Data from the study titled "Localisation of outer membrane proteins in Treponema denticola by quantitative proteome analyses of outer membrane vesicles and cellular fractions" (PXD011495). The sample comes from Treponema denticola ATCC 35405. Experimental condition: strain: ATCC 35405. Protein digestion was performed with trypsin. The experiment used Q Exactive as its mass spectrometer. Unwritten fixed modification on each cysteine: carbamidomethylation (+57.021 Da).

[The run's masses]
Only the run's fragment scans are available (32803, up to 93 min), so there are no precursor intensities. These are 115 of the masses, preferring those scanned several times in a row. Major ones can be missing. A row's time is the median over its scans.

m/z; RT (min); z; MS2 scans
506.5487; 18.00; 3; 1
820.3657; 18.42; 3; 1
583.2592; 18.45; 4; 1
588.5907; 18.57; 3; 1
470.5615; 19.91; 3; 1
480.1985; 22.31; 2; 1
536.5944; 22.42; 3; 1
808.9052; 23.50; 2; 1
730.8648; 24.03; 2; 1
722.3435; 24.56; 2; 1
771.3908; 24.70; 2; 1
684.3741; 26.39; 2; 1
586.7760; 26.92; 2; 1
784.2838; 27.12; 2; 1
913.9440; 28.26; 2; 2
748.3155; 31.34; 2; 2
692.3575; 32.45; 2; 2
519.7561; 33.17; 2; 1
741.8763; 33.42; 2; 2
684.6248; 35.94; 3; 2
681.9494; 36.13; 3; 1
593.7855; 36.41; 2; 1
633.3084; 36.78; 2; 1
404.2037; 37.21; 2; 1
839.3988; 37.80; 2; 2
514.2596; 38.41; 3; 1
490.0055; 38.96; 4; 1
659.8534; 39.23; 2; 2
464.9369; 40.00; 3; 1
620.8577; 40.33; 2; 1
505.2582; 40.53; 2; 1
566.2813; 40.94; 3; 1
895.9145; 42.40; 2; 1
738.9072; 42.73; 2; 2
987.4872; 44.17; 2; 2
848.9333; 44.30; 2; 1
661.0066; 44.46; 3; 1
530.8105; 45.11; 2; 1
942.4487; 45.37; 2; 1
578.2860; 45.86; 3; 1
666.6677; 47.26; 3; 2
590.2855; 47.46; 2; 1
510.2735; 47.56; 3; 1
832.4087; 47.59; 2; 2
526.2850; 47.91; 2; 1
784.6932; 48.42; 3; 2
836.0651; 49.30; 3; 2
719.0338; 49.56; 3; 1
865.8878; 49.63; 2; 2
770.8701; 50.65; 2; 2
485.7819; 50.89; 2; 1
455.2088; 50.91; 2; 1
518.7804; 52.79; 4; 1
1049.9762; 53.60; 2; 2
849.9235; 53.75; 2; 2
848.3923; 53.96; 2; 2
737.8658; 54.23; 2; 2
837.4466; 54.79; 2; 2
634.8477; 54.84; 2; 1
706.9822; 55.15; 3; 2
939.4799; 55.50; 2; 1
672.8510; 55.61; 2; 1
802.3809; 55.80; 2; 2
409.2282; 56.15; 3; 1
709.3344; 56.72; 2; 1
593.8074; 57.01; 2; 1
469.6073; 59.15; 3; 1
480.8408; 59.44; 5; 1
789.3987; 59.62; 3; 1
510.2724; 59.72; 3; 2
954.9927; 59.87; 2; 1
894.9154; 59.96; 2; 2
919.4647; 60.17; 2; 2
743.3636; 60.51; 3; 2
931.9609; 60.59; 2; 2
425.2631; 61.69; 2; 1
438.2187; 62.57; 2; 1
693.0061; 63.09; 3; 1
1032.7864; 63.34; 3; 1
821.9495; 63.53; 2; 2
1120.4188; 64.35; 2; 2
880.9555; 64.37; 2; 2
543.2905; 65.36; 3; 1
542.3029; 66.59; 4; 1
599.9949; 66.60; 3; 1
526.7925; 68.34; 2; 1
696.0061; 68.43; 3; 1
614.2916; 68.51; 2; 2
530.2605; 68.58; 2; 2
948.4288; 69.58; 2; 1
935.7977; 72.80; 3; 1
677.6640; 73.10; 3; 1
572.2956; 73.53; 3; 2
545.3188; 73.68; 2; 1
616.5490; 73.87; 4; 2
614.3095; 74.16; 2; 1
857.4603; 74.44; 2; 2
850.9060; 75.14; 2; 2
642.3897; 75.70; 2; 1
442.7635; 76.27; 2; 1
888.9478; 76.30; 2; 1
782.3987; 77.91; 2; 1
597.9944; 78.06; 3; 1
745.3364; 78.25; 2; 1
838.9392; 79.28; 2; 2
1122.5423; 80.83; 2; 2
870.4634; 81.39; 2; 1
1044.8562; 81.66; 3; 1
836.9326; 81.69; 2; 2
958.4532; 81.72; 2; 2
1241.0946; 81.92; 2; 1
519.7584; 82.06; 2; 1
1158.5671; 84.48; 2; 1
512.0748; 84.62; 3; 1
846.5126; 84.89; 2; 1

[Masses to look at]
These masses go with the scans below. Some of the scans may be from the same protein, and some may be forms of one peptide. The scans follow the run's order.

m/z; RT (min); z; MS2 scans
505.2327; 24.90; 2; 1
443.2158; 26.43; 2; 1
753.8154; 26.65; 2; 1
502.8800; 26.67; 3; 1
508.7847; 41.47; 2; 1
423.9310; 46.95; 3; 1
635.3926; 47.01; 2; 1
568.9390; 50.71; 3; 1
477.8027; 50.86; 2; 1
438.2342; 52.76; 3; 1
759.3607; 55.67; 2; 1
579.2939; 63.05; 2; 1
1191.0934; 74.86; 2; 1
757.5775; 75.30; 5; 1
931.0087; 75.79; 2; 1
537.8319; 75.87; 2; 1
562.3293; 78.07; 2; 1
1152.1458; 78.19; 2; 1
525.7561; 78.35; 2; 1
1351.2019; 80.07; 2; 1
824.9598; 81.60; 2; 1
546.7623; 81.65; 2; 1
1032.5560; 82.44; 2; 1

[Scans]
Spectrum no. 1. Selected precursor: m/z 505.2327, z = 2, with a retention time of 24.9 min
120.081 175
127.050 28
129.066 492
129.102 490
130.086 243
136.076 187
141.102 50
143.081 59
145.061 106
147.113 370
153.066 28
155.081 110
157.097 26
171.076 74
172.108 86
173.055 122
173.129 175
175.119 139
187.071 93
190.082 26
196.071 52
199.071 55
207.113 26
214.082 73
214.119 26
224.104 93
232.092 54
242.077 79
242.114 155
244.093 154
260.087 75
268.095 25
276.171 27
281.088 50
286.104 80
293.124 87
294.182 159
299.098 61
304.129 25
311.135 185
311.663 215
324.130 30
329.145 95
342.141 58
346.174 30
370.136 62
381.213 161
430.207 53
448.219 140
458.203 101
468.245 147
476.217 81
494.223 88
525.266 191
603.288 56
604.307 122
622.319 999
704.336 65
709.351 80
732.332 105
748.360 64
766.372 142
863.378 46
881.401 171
Peak labels:
- y1 +K, 147.113
- y2 +F, 294.182
- y3 +S, 381.213
- y4 +S, 468.245
- y5 +G, 525.266
- y6 +P, 622.319
- y6(2+), 311.663
- y7 +S, 709.351
- y8 +G, 766.372
- y9 +D, 881.401
- b2 +GA, 129.066
- b3 +D, 244.093
- y1-H2O, 129.102
- y1-NH3, 130.086
- y2-H2O, 276.171
- y6-H2O, 604.307
- y7-H2O(2+), 346.174
- y8-H2O, 748.360
- b5-H2O, 370.136
- int GS-H2O, 127.050
- int GS, 145.061
- int PG, 155.081
- int DG, 173.055
- int AD, 187.071
- int GSS-H2O, 214.082
- int GSP-H2O, 224.104
- int GSS, 232.092
- int DGS-H2O, 242.077
- int GSP, 242.114
- int DGS, 260.087
- int SPGS, 329.145
- int PGSSF, 476.217
- immonium F, 120.081
Assignment: GADGSPGSSFK 99%

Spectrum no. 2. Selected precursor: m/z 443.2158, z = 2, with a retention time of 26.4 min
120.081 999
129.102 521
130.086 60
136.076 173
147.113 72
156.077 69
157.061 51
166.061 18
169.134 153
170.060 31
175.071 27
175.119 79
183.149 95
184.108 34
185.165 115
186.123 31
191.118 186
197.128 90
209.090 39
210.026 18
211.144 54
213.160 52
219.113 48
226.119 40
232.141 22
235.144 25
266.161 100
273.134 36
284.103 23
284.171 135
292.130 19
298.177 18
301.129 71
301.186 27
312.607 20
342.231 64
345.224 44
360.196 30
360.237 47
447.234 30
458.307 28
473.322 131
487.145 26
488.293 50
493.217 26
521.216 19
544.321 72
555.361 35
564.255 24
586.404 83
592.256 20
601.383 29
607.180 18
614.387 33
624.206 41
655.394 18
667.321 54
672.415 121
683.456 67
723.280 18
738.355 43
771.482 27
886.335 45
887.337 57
Peak labels:
- y1 +K, 147.113
- y2 +H, 284.171
- y3 +Y, 447.234
- y5 +GY, 667.321
- y6 +A, 738.355
- b2 +FA, 219.113
- y1-H2O, 129.102
- y1-NH3, 130.086
- y2-H2O, 266.161
- a2, 191.118
- int AGY, 292.130
- int GYYH, 521.216
- immonium F, 120.081
- immonium Y, 136.076
Assignment: FAGYYHK 98%

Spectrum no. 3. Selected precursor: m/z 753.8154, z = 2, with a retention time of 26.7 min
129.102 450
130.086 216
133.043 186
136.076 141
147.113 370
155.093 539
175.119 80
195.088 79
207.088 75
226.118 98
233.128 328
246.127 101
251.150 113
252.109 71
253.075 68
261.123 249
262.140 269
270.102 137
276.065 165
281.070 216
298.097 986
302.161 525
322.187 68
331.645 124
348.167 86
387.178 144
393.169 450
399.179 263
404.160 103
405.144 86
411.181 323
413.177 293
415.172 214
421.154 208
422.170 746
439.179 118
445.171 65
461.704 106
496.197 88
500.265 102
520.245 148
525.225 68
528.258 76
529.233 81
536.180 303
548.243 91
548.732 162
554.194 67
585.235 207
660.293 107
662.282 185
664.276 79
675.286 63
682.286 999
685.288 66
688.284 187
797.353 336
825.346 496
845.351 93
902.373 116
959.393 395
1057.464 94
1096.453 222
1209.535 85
Peak labels:
- y1 +K, 147.113
- y2 +D, 262.140
- y3 +C, 422.170
- y4 +Y, 585.235
- y5 +P, 682.286
- y6 +Y, 845.351
- y7 +G, 902.373
- y8 +G, 959.393
- y9 +H, 1096.453
- y9(2+), 548.732
- y10 +L, 1209.535
- y11(2+) +C, 685.288
- b2 +HC, 298.097
- b3 +L, 411.181
- b4 +H, 548.243
- b6 +GG, 662.282
- b6(2+), 331.645
- b7 +Y, 825.346
- b7(2+), 413.177
- b8(2+) +P, 461.704
- y1-H2O, 129.102
- y1-NH3, 130.086
- y3-H2O, 404.160
- y3-NH3, 405.144
- y5-H2O, 664.276
- b3-H2O, 393.169
- a2, 270.102
- a4, 520.245
- a7, 797.353
- int HG, 195.088
- int YP-CO, 233.128
- int LH, 251.150
- int HGG, 252.109
- int YP, 261.123
- int CD, 276.065
- int HGGY, 415.172
- int PYC, 421.154
- int PYCD, 536.180
- immonium C(cam), 133.043
- immonium Y, 136.076
Assignment: HCLHGGYPYCDK 99%

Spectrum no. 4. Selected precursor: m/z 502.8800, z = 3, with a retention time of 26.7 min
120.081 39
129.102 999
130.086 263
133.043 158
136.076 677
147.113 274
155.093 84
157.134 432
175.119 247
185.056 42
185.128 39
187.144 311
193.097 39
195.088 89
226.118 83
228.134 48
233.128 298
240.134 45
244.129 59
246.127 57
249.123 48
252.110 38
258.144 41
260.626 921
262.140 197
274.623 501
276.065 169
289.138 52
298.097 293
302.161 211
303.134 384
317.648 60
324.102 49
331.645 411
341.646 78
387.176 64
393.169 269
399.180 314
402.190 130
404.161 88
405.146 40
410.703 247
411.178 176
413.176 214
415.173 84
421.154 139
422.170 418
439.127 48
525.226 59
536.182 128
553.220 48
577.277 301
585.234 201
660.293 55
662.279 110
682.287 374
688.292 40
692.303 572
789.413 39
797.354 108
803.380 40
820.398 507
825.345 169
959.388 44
The same neutral mass as scan 3, in a different charge state and at about the same time. Shared peaks include that scan's b7, b7(2+), y1, y2, y3, y4, y5 and y8.
Peak labels:
- y1 +K, 147.113
- y2 +D, 262.140
- y3 +C, 422.170
- y4 +Y, 585.234
- y5 +P, 682.287
- y5(2+), 341.646
- y8 +GGY, 959.388
- b2 +HC, 298.097
- b3 +L, 411.178
- b4(2+) +H, 274.623
- b5(2+) +G, 303.134
- b6 +G, 662.279
- b6(2+), 331.645
- b7 +Y, 825.345
- b7(2+), 413.176
- y1-H2O, 129.102
- y1-NH3, 130.086
- y2-H2O, 244.129
- y3-H2O, 404.161
- y3-NH3, 405.146
- b3-H2O, 393.169
- a7, 797.354
- int HG, 195.088
- int HGG, 252.110
- int CD, 276.065
- int YC, 324.102
- int HGGY, 415.173
- int PYC, 421.154
- int YCD, 439.127
- int PYCD, 536.182
- immonium C(cam), 133.043
- immonium Y, 136.076
Assignment: HCLHGGYPYCDK 99%

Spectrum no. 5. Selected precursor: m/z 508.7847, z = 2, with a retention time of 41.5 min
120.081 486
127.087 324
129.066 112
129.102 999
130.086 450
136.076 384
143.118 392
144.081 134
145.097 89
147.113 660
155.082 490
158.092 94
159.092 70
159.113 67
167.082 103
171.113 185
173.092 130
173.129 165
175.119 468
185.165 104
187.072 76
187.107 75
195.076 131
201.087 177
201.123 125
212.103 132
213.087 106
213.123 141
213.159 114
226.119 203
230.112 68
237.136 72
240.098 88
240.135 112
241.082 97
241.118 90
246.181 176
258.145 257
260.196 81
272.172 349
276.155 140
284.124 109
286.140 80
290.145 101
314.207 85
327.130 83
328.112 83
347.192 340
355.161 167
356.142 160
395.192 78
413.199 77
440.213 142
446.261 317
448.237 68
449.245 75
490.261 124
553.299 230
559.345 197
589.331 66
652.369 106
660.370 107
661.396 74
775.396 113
Peak labels:
- y1 +K, 147.113
- y2 +E, 276.155
- y3 +A, 347.192
- y4 +V, 446.261
- y5 +L, 559.345
- y1-H2O, 129.102
- y1-NH3, 130.086
- y2-H2O, 258.145
- b2-H2O, 240.098
- b2-NH3, 241.082
- b3-H2O, 327.130
- b3-NH3, 328.112
- b4-H2O, 440.213
- b5-H2O, 553.299
- b6-H2O, 652.369
- a2, 230.112
- int SLL, 314.207
Assignment: QESLLVAEK 99%

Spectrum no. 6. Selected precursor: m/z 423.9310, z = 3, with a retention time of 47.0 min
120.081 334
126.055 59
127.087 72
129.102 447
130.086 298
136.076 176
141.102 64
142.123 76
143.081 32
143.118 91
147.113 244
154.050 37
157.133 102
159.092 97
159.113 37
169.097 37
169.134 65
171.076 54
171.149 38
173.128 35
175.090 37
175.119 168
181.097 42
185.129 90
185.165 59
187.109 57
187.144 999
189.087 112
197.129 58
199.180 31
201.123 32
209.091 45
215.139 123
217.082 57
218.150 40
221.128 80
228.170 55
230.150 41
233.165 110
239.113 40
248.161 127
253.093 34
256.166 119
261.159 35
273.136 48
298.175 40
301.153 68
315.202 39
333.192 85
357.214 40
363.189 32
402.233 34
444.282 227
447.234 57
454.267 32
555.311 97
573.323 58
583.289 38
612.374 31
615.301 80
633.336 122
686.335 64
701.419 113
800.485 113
Peak labels:
- y1 +K, 147.113
- y2 +T, 248.161
- y4 +PV, 444.282
- y5 +E, 573.323
- y6 +K, 701.419
- y7 +V, 800.485
- b2 +TL, 215.139
- b4 +AA, 357.214
- y1-H2O, 129.102
- y1-NH3, 130.086
- y2-H2O, 230.150
- y5-H2O, 555.311
- b2-H2O, 197.129
- a2, 187.144
- int LAA, 256.166
- int PVT, 298.175
- int VKEP, 454.267
Assignment: TLAAIVKEPVTK 99%

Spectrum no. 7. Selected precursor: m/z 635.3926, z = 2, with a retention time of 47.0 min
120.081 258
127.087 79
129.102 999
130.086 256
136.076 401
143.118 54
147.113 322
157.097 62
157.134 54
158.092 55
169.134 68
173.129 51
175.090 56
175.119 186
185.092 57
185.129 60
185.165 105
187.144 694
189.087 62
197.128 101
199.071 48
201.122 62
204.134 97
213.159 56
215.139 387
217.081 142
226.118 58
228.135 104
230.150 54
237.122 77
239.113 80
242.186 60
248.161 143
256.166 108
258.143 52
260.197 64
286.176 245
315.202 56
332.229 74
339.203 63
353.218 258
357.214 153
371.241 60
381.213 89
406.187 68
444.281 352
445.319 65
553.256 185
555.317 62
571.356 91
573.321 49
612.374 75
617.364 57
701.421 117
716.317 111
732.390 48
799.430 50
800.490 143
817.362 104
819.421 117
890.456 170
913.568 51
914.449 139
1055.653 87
The same neutral mass as scan 6, in a different charge state and at about the same time. The peaks in common include that scan's b2, b4, y1, y2, y4, y5, y6 and y7.
Peak labels:
- y1 +K, 147.113
- y2 +T, 248.161
- y4 +PV, 444.281
- y5 +E, 573.321
- y6 +K, 701.421
- y7 +V, 800.490
- y8 +I, 913.568
- y10 +AA, 1055.653
- b2 +TL, 215.139
- b3 +A, 286.176
- b4 +A, 357.214
- y1-H2O, 129.102
- y1-NH3, 130.086
- y2-H2O, 230.150
- y5-H2O, 555.317
- b2-H2O, 197.128
- b4-H2O, 339.203
- a2, 187.144
- int LAA, 256.166
Assignment: TLAAIVKEPVTK 99%

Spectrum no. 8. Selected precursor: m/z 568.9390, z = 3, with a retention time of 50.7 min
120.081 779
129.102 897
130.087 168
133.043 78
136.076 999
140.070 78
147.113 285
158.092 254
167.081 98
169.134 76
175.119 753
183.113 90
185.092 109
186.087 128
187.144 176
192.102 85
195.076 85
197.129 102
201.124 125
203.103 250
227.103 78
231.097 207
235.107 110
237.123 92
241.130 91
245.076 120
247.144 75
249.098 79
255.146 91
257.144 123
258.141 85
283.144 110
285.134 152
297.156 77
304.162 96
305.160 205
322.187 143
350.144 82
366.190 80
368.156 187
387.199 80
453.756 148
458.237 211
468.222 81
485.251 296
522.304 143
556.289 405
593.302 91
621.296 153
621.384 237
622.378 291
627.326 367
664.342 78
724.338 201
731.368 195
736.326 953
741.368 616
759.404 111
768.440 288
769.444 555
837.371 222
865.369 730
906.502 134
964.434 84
Peak labels:
- y1 +R, 175.119
- y2 +F, 322.187
- y3 +Y, 485.251
- y4 +A, 556.289
- y5 +A, 627.326
- y6 +N, 741.368
- b3 +TRE, 387.199
- b4 +A, 458.237
- b5 +Y, 621.296
- b6 +D, 736.326
- b7 +E, 865.369
- b8 +V, 964.434
- y1-NH3, 158.092
- y2-NH3, 305.160
- y3-NH3, 468.222
- b2-NH3, 241.130
- a5, 593.302
- a7, 837.371
- int NA, 186.087
- int AY, 235.107
- int DE, 245.076
- immonium F, 120.081
- immonium Y, 136.076
Assignment: TREAYDEVNAAYFR 99%

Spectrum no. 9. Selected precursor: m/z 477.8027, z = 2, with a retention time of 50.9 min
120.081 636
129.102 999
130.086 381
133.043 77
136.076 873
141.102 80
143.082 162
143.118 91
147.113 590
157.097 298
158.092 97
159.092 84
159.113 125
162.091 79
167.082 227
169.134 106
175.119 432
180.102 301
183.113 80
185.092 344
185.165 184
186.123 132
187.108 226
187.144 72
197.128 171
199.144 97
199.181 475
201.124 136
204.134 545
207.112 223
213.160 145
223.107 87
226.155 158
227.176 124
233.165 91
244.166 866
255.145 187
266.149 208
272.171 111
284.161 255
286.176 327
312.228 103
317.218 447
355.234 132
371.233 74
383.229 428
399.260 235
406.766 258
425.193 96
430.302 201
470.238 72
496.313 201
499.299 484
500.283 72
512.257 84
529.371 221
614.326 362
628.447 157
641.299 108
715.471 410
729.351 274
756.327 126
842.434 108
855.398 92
Peak labels:
- y1 +K, 147.113
- y2 +G, 204.134
- y3 +I, 317.218
- y4 +I, 430.302
- y5 +V, 529.371
- y7 +SV, 715.471
- y8(2+) +P, 406.766
- b2 +AA, 143.082
- y1-H2O, 129.102
- y1-NH3, 130.086
- y2-H2O, 186.123
- y2-NH3, 187.108
- int PSV-H2O, 266.149
- int PSV, 284.161
- int SVV, 286.176
- int VVI, 312.228
- int PSVV, 383.229
- int SVVI, 399.260
- int PSVVI, 496.313
Assignment: AAPSVVIIGK 99%
Apparently also in the isolation window: ILDDLNPR, charge 2, m/z 478.26; its peaks: y1 175.119, b2 227.176, y2 272.171, y4 499.299, y5 614.326, y6 729.351, y7 842.434

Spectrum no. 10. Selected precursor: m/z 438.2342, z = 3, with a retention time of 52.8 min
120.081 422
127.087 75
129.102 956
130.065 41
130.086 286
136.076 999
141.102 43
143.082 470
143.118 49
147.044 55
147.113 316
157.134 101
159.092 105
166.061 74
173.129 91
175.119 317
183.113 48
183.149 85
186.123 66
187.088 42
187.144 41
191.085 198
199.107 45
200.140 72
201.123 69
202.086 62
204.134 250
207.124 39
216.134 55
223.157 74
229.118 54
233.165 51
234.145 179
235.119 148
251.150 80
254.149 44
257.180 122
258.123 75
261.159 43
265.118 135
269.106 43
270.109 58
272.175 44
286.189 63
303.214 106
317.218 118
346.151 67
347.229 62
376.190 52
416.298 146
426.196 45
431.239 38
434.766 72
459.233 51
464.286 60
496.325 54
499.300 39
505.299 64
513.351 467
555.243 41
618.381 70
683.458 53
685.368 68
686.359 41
Peak labels:
- y1 +K, 147.113
- y2 +S, 234.145
- y3 +I, 347.229
- y5 +SA, 505.299
- y6 +I, 618.381
- y8(2+) +HI, 434.766
- y1-H2O, 129.102
- y1-NH3, 130.086
- y2-H2O, 216.134
- y4-NH3(2+), 201.123
- a2, 191.085
Assignment: SMEPHIISAISK 80%
Apparently also in the isolation window: KAWIEGIPLKR, charge 3, m/z 437.60; its peaks: y1 175.119, b2 200.140, y2 303.214, y3 416.298, b4 499.300, y4 513.351, y6 683.458, b6 685.368

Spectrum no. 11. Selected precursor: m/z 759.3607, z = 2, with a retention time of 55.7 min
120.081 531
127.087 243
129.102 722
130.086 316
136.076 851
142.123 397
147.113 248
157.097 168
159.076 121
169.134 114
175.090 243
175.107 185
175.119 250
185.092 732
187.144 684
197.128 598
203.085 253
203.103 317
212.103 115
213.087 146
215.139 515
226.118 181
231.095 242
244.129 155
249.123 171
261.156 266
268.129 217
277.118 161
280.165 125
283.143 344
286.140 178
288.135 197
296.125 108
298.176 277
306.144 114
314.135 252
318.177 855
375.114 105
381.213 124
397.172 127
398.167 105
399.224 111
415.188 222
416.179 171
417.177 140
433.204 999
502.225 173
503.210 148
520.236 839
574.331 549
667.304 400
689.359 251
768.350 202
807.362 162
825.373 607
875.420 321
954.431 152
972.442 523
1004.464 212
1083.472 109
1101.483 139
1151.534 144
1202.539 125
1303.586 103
Peak labels:
- y1 +K, 147.113
- y2 +N, 261.156
- y3 +G, 318.177
- y4 +N[Deamidated], 433.204
- y5 +S, 520.236
- y6 +F, 667.304
- y7 +T, 768.350
- y8 +G, 825.373
- y9 +F, 972.442
- y10 +E, 1101.483
- y11 +T, 1202.539
- y12 +T, 1303.586
- b2 +IT, 215.139
- y1-H2O, 129.102
- y1-NH3, 130.086
- y2-NH3, 244.129
- y4-NH3, 416.179
- y5-H2O, 502.225
- y5-NH3, 503.210
- y8-H2O, 807.362
- y9-H2O, 954.431
- y10-H2O, 1083.472
- b2-H2O, 197.128
- b3-H2O, 298.176
- b4-H2O, 399.224
- a2, 187.144
- int GT, 159.076
- int TT-CO, 175.107
- int TT-H2O, 185.092
- int TT, 203.103
- int TF, 249.123
- int EF, 277.118
- int FGT-H2O, 288.135
- int FGT, 306.144
- immonium F, 120.081
Assignment: ITTTEFGTFSN[Deamidated]GNK 98%

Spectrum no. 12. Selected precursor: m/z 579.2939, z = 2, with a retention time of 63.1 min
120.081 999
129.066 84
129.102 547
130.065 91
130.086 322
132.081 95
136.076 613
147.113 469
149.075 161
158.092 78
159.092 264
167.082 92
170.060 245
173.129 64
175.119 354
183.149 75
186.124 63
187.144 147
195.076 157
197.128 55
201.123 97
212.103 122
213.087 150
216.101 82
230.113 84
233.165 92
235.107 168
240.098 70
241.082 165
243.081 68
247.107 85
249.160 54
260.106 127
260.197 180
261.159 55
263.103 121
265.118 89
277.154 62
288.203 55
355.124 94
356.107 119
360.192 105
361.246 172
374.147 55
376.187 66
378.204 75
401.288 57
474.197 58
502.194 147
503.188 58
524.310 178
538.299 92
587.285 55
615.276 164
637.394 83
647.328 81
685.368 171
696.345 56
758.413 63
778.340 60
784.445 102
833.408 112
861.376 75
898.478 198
Peak labels:
- y1 +R, 175.119
- y2 +L, 288.203
- y4 +YS, 538.299
- y5 +F, 685.368
- y7 +NV, 898.478
- b2 +MQ, 260.106
- b3 +N, 374.147
- y1-NH3, 158.092
- b2-NH3, 243.081
- immonium F, 120.081
- immonium Y, 136.076
Assignment: MQNVFYSLR 99%

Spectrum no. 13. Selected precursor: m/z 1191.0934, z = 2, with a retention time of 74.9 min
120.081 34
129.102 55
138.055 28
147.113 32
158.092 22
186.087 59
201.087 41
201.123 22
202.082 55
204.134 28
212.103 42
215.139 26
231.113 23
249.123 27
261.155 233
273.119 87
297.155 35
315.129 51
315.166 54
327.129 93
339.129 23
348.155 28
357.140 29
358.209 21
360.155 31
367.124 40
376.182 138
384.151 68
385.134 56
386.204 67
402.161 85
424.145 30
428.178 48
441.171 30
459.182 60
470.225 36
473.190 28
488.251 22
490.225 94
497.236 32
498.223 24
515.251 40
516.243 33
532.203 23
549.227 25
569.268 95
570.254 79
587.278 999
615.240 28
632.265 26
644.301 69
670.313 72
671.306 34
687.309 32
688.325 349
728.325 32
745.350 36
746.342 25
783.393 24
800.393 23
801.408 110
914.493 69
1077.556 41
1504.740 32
Peak labels:
- y1 +K, 147.113
- y2 +G, 204.134
- y3 +G, 261.155
- y4 +D, 376.182
- y5 +N, 490.225
- y6 +P, 587.278
- y7 +T, 688.325
- y8 +L, 801.408
- y9 +L, 914.493
- y10 +Y, 1077.556
- y14, 1504.740
- b2 +IS, 201.123
- b3 +N, 315.166
- b4 +A, 386.204
- y1-H2O, 129.102
- y6-H2O, 569.268
- y6-NH3, 570.254
- y7-H2O, 670.313
- y8-H2O, 783.393
- b3-H2O, 297.155
- b5-H2O, 497.236
- b5-NH3, 498.223
- b6-H2O, 644.301
- b7-H2O, 745.350
- b7-NH3, 746.342
- a4, 358.209
- int NA-CO, 158.092
- int NA, 186.087
- int AE, 201.087
- int SN, 202.082
- int PN, 212.103
- int TL, 215.139
- int FT-H2O, 231.113
- int FT, 249.123
- int SNA, 273.119
- int NAE, 315.129
- int PND, 327.129
- int AEF, 348.155
- int PNDG, 384.151
- int SNAE, 402.161
- int TPND, 428.178
- int PNDGG, 441.171
- immonium F, 120.081
Assignment: ISNAEFTLGNQQYLLTPNDGGK as its M+1 isotope 99%

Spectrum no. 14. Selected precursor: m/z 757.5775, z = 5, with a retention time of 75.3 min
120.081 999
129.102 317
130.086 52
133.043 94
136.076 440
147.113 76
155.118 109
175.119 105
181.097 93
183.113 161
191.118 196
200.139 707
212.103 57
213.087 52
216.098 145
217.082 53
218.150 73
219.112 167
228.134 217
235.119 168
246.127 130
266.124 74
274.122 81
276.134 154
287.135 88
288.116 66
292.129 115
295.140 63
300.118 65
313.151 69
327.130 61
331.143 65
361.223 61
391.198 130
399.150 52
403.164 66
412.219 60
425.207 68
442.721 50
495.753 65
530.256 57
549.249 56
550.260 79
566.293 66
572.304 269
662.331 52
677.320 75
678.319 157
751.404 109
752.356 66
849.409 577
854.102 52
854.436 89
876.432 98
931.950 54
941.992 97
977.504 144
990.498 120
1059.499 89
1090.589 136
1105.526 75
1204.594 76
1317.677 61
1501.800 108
Peak labels:
- y1 +R, 175.119
- y4 +VYE, 566.293
- y6 +GE, 752.356
- y7 +P, 849.409
- y7(2+), 425.207
- y8 +K, 977.504
- y9 +I, 1090.589
- y13, 1501.800
- y13(2+), 751.404
- y16(2+) +PHF, 941.992
- y22(3+), 854.102
- b2 +FA, 219.112
- b3 +G, 276.134
- b5 +LC, 549.249
- b6 +L, 662.331
- y2-NH3, 287.135
- y5-H2O, 677.320
- b10-H2O, 1059.499
- a2, 191.118
- int PN, 212.103
- int PD, 213.087
- int SQ, 216.098
- int ES, 217.082
- int PH, 235.119
- int LC-CO, 246.127
- int HQ, 266.124
- int LC, 274.122
- int PNT-H2O, 295.140
- int PDS, 300.118
- int PNT, 313.151
- int GLC, 331.143
- int CLE, 403.164
- int PNTV, 412.219
- int PDSLH, 550.260
- int PDSLHQ, 678.319
- immonium F, 120.081
- immonium C(cam), 133.043
- immonium Y, 136.076
- y22(3+) M+1, 854.436
Assignment: FAGLCLESQAFPDSLHQPHFPNTVIKPGEVYER 90%
Apparently also in the isolation window: NLYQSEAFLVDFRDPEQAK, charge 3, m/z 757.37; its peaks: y1 147.113, y2 218.150, b2 228.134, b3 391.198, y5 572.304, y8 990.498, y9 1105.526, y10 1204.594, y11 1317.677

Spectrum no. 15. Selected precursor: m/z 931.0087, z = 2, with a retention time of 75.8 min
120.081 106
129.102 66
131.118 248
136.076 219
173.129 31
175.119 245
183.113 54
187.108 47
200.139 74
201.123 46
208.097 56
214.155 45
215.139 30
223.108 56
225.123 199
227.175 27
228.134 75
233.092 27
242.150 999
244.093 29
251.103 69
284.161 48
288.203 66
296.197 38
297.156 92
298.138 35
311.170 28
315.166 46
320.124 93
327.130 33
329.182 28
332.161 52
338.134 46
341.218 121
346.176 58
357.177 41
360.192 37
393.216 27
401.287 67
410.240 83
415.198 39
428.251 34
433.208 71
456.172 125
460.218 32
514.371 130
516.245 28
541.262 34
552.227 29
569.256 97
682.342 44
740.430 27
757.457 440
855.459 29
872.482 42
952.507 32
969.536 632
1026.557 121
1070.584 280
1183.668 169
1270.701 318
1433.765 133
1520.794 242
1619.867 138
Peak labels:
- y1 +R, 175.119
- y2 +I, 288.203
- y3 +I, 401.287
- y4 +I, 514.371
- y6 +NE, 757.457
- y7 +D, 872.482
- y8 +P, 969.536
- y9 +T, 1070.584
- y10 +L, 1183.668
- y11 +S, 1270.701
- y12 +Y, 1433.765
- y13 +S, 1520.794
- y14 +V, 1619.867
- b2 +IQ, 242.150
- b3 +V, 341.218
- b4 +S, 428.251
- y6-NH3, 740.430
- y7-NH3, 855.459
- y8-NH3, 952.507
- b2-NH3, 225.123
- b4-H2O, 410.240
- a2, 214.155
- int SL-CO, 173.129
- int SL-H2O, 183.113
- int VS, 187.108
- int QV-CO, 200.139
- int SL, 201.123
- int LT, 215.139
- int SY-CO, 223.108
- int II, 227.175
- int QV, 228.134
- int SY-H2O, 233.092
- int NE, 244.093
- int SY, 251.103
- int QVS-H2O, 297.156
- int QVS, 315.166
- int SYS-H2O, 320.124
- int PDN, 327.130
- int SYS, 338.134
- int NEI, 357.177
- int PDNE, 456.172
- int PDNEI, 569.256
- int PDNEII, 682.342
- immonium Y, 136.076
Assignment: IQVSYSLTPDNEIIIR 99%

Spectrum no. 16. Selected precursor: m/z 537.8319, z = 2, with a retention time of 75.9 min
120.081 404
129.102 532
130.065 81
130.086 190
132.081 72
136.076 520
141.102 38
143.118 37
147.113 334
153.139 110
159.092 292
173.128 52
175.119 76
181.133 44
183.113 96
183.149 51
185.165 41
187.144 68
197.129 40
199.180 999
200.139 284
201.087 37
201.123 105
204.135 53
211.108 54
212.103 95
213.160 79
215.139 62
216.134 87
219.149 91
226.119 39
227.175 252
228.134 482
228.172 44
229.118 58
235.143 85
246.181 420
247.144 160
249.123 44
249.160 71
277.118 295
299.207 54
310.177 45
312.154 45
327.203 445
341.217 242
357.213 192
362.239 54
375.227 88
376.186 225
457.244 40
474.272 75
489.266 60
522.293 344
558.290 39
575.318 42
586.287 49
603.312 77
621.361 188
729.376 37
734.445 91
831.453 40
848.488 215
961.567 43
Peak labels:
- y1 +K, 147.113
- y2 +V, 246.181
- y3 +E, 375.227
- y4 +F, 522.293
- y5 +V, 621.361
- y6 +L, 734.445
- y7 +N, 848.488
- y8 +I, 961.567
- b2 +II, 227.175
- b3 +N, 341.217
- y1-H2O, 129.102
- y1-NH3, 130.086
- y2-H2O, 228.172
- y3-H2O, 357.213
- a2, 199.180
- int LV-CO, 185.165
- int IN-CO, 200.139
- int EV-CO, 201.123
- int EV-H2O, 211.108
- int LV, 213.160
- int VF-CO, 219.149
- int IN, 228.134
- int EV, 229.118
- int VF, 247.144
- int FE-CO, 249.123
- int FE, 277.118
- int NLV, 327.203
- int VFE, 376.186
- int NLVF, 474.272
- immonium F, 120.081
Assignment: IINLVFEVK 99%

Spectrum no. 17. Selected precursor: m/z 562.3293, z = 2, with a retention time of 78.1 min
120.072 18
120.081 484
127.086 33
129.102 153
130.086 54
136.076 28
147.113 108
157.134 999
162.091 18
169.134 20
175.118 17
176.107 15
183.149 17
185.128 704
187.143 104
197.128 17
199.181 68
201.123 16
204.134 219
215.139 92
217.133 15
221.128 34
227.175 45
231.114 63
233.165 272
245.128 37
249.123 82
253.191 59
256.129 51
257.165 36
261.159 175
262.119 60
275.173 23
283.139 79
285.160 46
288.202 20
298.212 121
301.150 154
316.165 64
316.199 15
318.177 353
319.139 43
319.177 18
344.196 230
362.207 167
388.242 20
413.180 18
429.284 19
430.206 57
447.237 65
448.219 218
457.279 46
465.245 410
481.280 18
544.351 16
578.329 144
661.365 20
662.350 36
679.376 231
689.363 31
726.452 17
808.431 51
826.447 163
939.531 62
Peak labels:
- y1 +K, 147.113
- y2 +G, 204.134
- y3 +N, 318.177
- y4 +F, 465.245
- y5 +I, 578.329
- y6 +T, 679.376
- y7 +F, 826.447
- y8 +L, 939.531
- b2 +AL, 185.128
- b3 +L, 298.212
- y1-H2O, 129.102
- y1-NH3, 130.086
- y3-NH3, 301.150
- y4-H2O, 447.237
- y4-NH3, 448.219
- y6-H2O, 661.365
- y6-NH3, 662.350
- y7-H2O, 808.431
- a2, 157.134
- int TI-CO, 187.143
- int TI-H2O, 197.128
- int LL-CO, 199.181
- int TI, 215.139
- int FT-CO, 221.128
- int LL, 227.175
- int FT-H2O, 231.114
- int LF-CO, 233.165
- int FT, 249.123
- int LF, 261.159
- int FN, 262.119
- int FNG, 319.139
- int LFT-H2O, 344.196
- int LFT, 362.207
- immonium F, 120.081
Assignment: ALLFTIFNGK 99%

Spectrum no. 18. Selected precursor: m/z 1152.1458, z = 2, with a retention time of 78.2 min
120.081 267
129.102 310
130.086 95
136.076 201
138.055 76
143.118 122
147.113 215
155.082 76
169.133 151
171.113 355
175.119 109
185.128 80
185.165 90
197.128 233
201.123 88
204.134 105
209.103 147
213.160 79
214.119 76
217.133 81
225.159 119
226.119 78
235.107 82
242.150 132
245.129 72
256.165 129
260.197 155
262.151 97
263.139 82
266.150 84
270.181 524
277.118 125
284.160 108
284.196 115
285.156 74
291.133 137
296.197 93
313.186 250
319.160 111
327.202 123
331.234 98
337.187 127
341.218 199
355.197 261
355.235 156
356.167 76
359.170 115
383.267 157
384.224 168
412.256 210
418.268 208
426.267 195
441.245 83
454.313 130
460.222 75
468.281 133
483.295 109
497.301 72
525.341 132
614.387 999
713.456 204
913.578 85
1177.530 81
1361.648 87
Peak labels:
- y1 +K, 147.113
- y2 +I, 260.197
- y3 +A, 331.234
- y4 +S, 418.268
- y6 +PV, 614.387
- y7 +V, 713.456
- y9 +SI, 913.578
- b2 +AV, 171.113
- b3 +V, 270.181
- b4 +I, 383.267
- b6 +AA, 525.341
- y1-H2O, 129.102
- y1-NH3, 130.086
- a2, 143.118
- int AAA, 214.119
- int AGP, 226.119
- int IAA, 256.165
- int PVS-H2O, 266.150
- int PVS, 284.160
- int VIA, 284.196
- int VPV, 296.197
- int IAAA, 327.202
- int PVSA, 355.197
- int VIAA, 355.235
- int PFN, 359.170
- int PFNT, 460.222
- int PVSAI, 468.281
- immonium F, 120.081
- immonium Y, 136.076
Assignment: AVVIAAAGPFNTGGYSIVPVSAIK as its M+1 isotope 90%

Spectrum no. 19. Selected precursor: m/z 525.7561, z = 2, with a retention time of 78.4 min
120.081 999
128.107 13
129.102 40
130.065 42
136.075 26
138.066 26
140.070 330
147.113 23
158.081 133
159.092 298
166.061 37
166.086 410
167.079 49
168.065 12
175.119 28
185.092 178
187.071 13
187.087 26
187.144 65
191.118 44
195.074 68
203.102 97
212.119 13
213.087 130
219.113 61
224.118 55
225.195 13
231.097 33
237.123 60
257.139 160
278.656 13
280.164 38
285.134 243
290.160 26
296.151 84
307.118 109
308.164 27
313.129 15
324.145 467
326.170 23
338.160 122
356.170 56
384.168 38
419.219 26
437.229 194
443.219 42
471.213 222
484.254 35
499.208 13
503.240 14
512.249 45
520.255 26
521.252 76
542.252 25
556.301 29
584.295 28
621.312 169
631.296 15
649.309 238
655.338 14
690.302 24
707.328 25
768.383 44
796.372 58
Peak labels:
- y1 +F, 166.086
- y2 +A, 237.123
- y4 +HF, 521.252
- y5 +W, 707.328
- b2 +ET, 231.097
- b7(2+), 443.219
- y2-H2O, 219.113
- y4-H2O, 503.240
- b2-H2O, 213.087
- b3-H2O, 326.170
- b4-H2O, 512.249
- b5-H2O, 649.309
- b6-H2O, 796.372
- a2, 203.102
- int HF-CO, 257.139
- int HF, 285.134
- int WH-CO, 296.151
- int WH, 324.145
- int HFA, 356.170
- int LWH, 437.229
- int WHF, 471.213
- int WHFA, 542.252
- int LWHF, 584.295
- immonium F, 120.081
- immonium W, 159.092
Assignment: ETLWHFAF 80%

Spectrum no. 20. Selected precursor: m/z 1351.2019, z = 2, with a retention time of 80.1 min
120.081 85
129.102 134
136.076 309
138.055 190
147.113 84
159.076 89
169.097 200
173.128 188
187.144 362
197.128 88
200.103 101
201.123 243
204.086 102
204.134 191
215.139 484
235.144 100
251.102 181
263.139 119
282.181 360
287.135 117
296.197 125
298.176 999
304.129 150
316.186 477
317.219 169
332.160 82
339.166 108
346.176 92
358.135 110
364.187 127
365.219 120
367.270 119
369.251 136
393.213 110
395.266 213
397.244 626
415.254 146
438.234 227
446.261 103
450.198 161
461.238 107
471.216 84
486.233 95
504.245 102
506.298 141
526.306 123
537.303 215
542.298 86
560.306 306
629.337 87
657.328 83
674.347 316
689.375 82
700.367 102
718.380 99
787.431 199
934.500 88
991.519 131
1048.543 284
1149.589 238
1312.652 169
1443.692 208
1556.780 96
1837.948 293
Peak labels:
- y1 +K, 147.113
- y2 +G, 204.134
- y3 +L, 317.219
- y4 +E, 446.261
- y5 +N, 560.306
- y6 +N, 674.347
- y7 +L, 787.431
- y8 +F, 934.500
- y9 +G, 991.519
- y10 +G, 1048.543
- y11 +T, 1149.589
- y12 +Y, 1312.652
- y13 +M, 1443.692
- y14 +I, 1556.780
- y17 +PAL, 1837.948
- b2 +TL, 215.139
- b3 +T, 316.186
- b4 +V, 415.254
- y1-H2O, 129.102
- y5-H2O, 542.298
- b2-H2O, 197.128
- b3-H2O, 298.176
- b4-H2O, 397.244
- b7-H2O, 718.380
- a2, 187.144
- int SA, 159.076
- int PA, 169.097
- int TV-CO, 173.128
- int AQ, 200.103
- int TV, 201.123
- int VY-CO, 235.144
- int YS, 251.102
- int VY, 263.139
- int PAL, 282.181
- int SAQ, 287.135
- int TVY-H2O, 346.176
- int NNE, 358.135
- int TVY, 364.187
- int PALI, 395.266
- int YSAQ, 450.198
- int LNNE, 471.216
- int PALIM, 526.306
- immonium F, 120.081
- immonium Y, 136.076
Assignment: TLTVYSAQPALIMYTGGFLNNELGK 99%

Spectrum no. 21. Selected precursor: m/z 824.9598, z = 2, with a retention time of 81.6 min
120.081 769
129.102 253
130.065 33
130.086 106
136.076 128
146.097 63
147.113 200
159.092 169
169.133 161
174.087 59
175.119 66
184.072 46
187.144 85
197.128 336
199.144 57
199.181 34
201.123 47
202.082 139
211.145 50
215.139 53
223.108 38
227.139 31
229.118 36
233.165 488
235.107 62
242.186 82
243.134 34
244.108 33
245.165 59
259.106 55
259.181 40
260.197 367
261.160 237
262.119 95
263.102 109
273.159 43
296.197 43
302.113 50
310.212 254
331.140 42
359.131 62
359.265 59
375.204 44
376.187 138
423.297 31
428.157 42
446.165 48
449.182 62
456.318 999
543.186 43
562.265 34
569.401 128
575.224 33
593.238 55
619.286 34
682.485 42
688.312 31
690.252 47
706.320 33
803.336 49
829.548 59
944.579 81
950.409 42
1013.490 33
Peak labels:
- y1 +K, 147.113
- y2 +L, 260.197
- y3 +V, 359.265
- y4 +P, 456.318
- y5 +I, 569.401
- y6 +I, 682.485
- y7 +F, 829.548
- y8 +D, 944.579
- b2 +LF, 261.160
- b3 +N, 375.204
- y1-H2O, 129.102
- y1-NH3, 130.086
- y2-H2O, 242.186
- b6-NH3, 688.312
- b7-NH3, 803.336
- b8-NH3, 950.409
- a2, 233.165
- int PV-CO, 169.133
- int NS-CO, 174.087
- int NS-H2O, 184.072
- int PV, 197.128
- int NS, 202.082
- int IP, 211.145
- int DF-CO, 235.107
- int GW, 244.108
- int NSG, 259.106
- int FN, 262.119
- int DF, 263.102
- int WD, 302.113
- int IPV, 310.212
- int SGW, 331.140
- int DFI, 376.187
- int IIPV, 423.297
- int SGWD, 446.165
- int WDF, 449.182
- int WDFI, 562.265
- immonium F, 120.081
- immonium W, 159.092
Assignment: LFNSGWDFIIPVLK 99%

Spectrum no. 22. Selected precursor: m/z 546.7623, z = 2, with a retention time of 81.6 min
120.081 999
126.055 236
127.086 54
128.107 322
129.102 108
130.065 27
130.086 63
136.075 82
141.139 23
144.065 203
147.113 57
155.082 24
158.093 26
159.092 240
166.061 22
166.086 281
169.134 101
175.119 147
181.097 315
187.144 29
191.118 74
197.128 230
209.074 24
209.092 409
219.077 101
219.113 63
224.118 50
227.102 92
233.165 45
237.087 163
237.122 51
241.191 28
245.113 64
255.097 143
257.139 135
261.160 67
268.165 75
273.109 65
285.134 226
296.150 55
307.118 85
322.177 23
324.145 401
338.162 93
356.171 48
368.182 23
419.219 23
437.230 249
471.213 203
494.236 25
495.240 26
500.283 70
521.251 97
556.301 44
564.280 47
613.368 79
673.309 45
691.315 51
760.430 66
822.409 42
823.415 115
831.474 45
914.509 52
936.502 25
Peak labels:
- y1 +F, 166.086
- y2 +A, 237.122
- y4 +HF, 521.251
- b2 +[Acetyl]-ET, 273.109
- y2-H2O, 219.113
- b2-H2O, 255.097
- b3-H2O, 368.182
- b5-H2O, 691.315
- a1, 144.065
- a2, 245.113
- int HFA, 356.171
- int LWH, 437.230
- int WHF, 471.213
- immonium F, 120.081
- immonium W, 159.092
Assignment: [Acetyl]-ETLWHFAF 65%

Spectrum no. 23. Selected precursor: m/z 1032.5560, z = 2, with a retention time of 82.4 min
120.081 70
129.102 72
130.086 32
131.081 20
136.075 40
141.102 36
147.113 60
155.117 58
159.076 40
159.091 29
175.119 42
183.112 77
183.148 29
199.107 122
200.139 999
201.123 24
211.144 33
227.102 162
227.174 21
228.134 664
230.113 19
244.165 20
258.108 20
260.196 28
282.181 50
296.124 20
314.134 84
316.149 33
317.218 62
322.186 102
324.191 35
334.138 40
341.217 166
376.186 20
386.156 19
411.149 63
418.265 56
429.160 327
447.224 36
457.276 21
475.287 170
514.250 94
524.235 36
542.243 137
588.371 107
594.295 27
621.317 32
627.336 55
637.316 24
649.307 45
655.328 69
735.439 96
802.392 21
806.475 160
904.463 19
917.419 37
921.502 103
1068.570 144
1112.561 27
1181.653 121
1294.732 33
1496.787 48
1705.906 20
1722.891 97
Peak labels:
- y1 +K, 147.113
- y2 +L, 260.196
- y3 +G, 317.218
- y4 +T, 418.265
- y5 +G, 475.287
- y6 +L, 588.371
- y7 +F, 735.439
- y8 +A, 806.475
- y9 +D, 921.502
- y10 +F, 1068.570
- y11 +L, 1181.653
- y12 +I, 1294.732
- y14 +SD, 1496.787
- y16 +PE, 1722.891
- b2 +NI, 228.134
- b3 +L, 341.217
- y1-H2O, 129.102
- y1-NH3, 130.086
- y5-H2O, 457.276
- b3-NH3, 324.191
- b6-NH3, 637.316
- a2, 200.139
- int GT-CO, 131.081
- int GT, 159.076
- int LP-CO, 183.148
- int PE-CO, 199.107
- int LP, 211.144
- int PE, 227.102
- int IL, 227.174
- int PES-H2O, 296.124
- int PES, 314.134
- int SDI, 316.149
- int FDA, 334.138
- int LFD, 376.186
- int PESD, 429.160
- int LFDA, 447.224
- int PESDI, 542.243
- int PESDIL, 655.328
- immonium F, 120.081
Assignment: NILPESDILFDAFLGTGLK as its M+1 isotope 99%

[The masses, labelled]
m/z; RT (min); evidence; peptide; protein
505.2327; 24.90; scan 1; GADGSPGSSFK; Conserved domain protein (Q73PN7)
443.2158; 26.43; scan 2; FAGYYHK; Glycosyl transferase, WecB/TagA/CpsF family (Q73LI6)
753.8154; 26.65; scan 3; HCLHGGYPYCDK; galM
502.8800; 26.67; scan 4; HCLHGGYPYCDK; galM
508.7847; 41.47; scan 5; QESLLVAEK; Glycosyl transferase, WecB/TagA/CpsF family (Q73LI6)
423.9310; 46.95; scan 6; TLAAIVKEPVTK; galM
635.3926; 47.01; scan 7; TLAAIVKEPVTK; galM
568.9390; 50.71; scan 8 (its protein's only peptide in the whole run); TREAYDEVNAAYFR; Membrane protein, putative (Q73MJ8) (rests on one peptide)
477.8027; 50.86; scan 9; AAPSVVIIGK; Glycosyl transferase, WecB/TagA/CpsF family (Q73LI6)
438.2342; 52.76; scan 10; SMEPHIISAISK (uncertain); Glycosyl transferase, WecB/TagA/CpsF family (Q73LI6), if the peptide is right
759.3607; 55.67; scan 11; ITTTEFGTFSN[Deamidated]GNK; galM
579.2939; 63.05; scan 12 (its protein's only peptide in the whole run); MQNVFYSLR; nnrE (rests on one peptide)
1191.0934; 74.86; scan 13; ISNAEFTLGNQQYLLTPNDGGK as its M+1 isotope; galM
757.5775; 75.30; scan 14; FAGLCLESQAFPDSLHQPHFPNTVIKPGEVYER; galM
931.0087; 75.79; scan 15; IQVSYSLTPDNEIIIR; galM
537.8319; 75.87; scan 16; IINLVFEVK; Conserved domain protein (Q73PN7)
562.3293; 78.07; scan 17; ALLFTIFNGK; galM
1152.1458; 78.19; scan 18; AVVIAAAGPFNTGGYSIVPVSAIK as its M+1 isotope; Conserved domain protein (Q73PN7)
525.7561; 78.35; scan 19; ETLWHFAF (uncertain); galM, if the peptide is right
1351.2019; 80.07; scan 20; TLTVYSAQPALIMYTGGFLNNELGK; galM
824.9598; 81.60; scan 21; LFNSGWDFIIPVLK; Glycosyl transferase, WecB/TagA/CpsF family (Q73LI6)
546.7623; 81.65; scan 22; [Acetyl]-ETLWHFAF (uncertain); galM, if the peptide is right
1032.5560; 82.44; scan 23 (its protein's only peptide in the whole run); NILPESDILFDAFLGTGLK as its M+1 isotope; nnrE (rests on one peptide)

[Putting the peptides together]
- Scans 1, 16 and 18: 3 peptides of Conserved domain protein (TDE_0760, Q73PN7). These scans cover residues 13-23, 86-109 and 113-121 of its 165 residues.
- Scans 2, 5, 9 and 21: 4 peptides of Glycosyl transferase, WecB/TagA/CpsF family (TDE_1876, Q73LI6). These scans cover residues 113-121, 136-142, 155-164 and 206-219 of its 246 residues. Scan 10 may belong here too.
- Scans 3, 4, 6, 7, 11, 13, 14, 15, 17 and 20: 8 peptides of Aldose 1-epimerase (galM, Q73MZ9). These scans cover residues 3-26, 81-114, 149-164, 266-277, 279-303 and 311-343 of its 351 residues. Scans 19 and 22 may belong here too.
- Scans 12 and 23: 2 peptides of Bifunctional NAD(P)H-hydrate repair enzyme (nnrE, Q73MY6). These scans cover residues 1-9 and 109-127 of its 496 residues.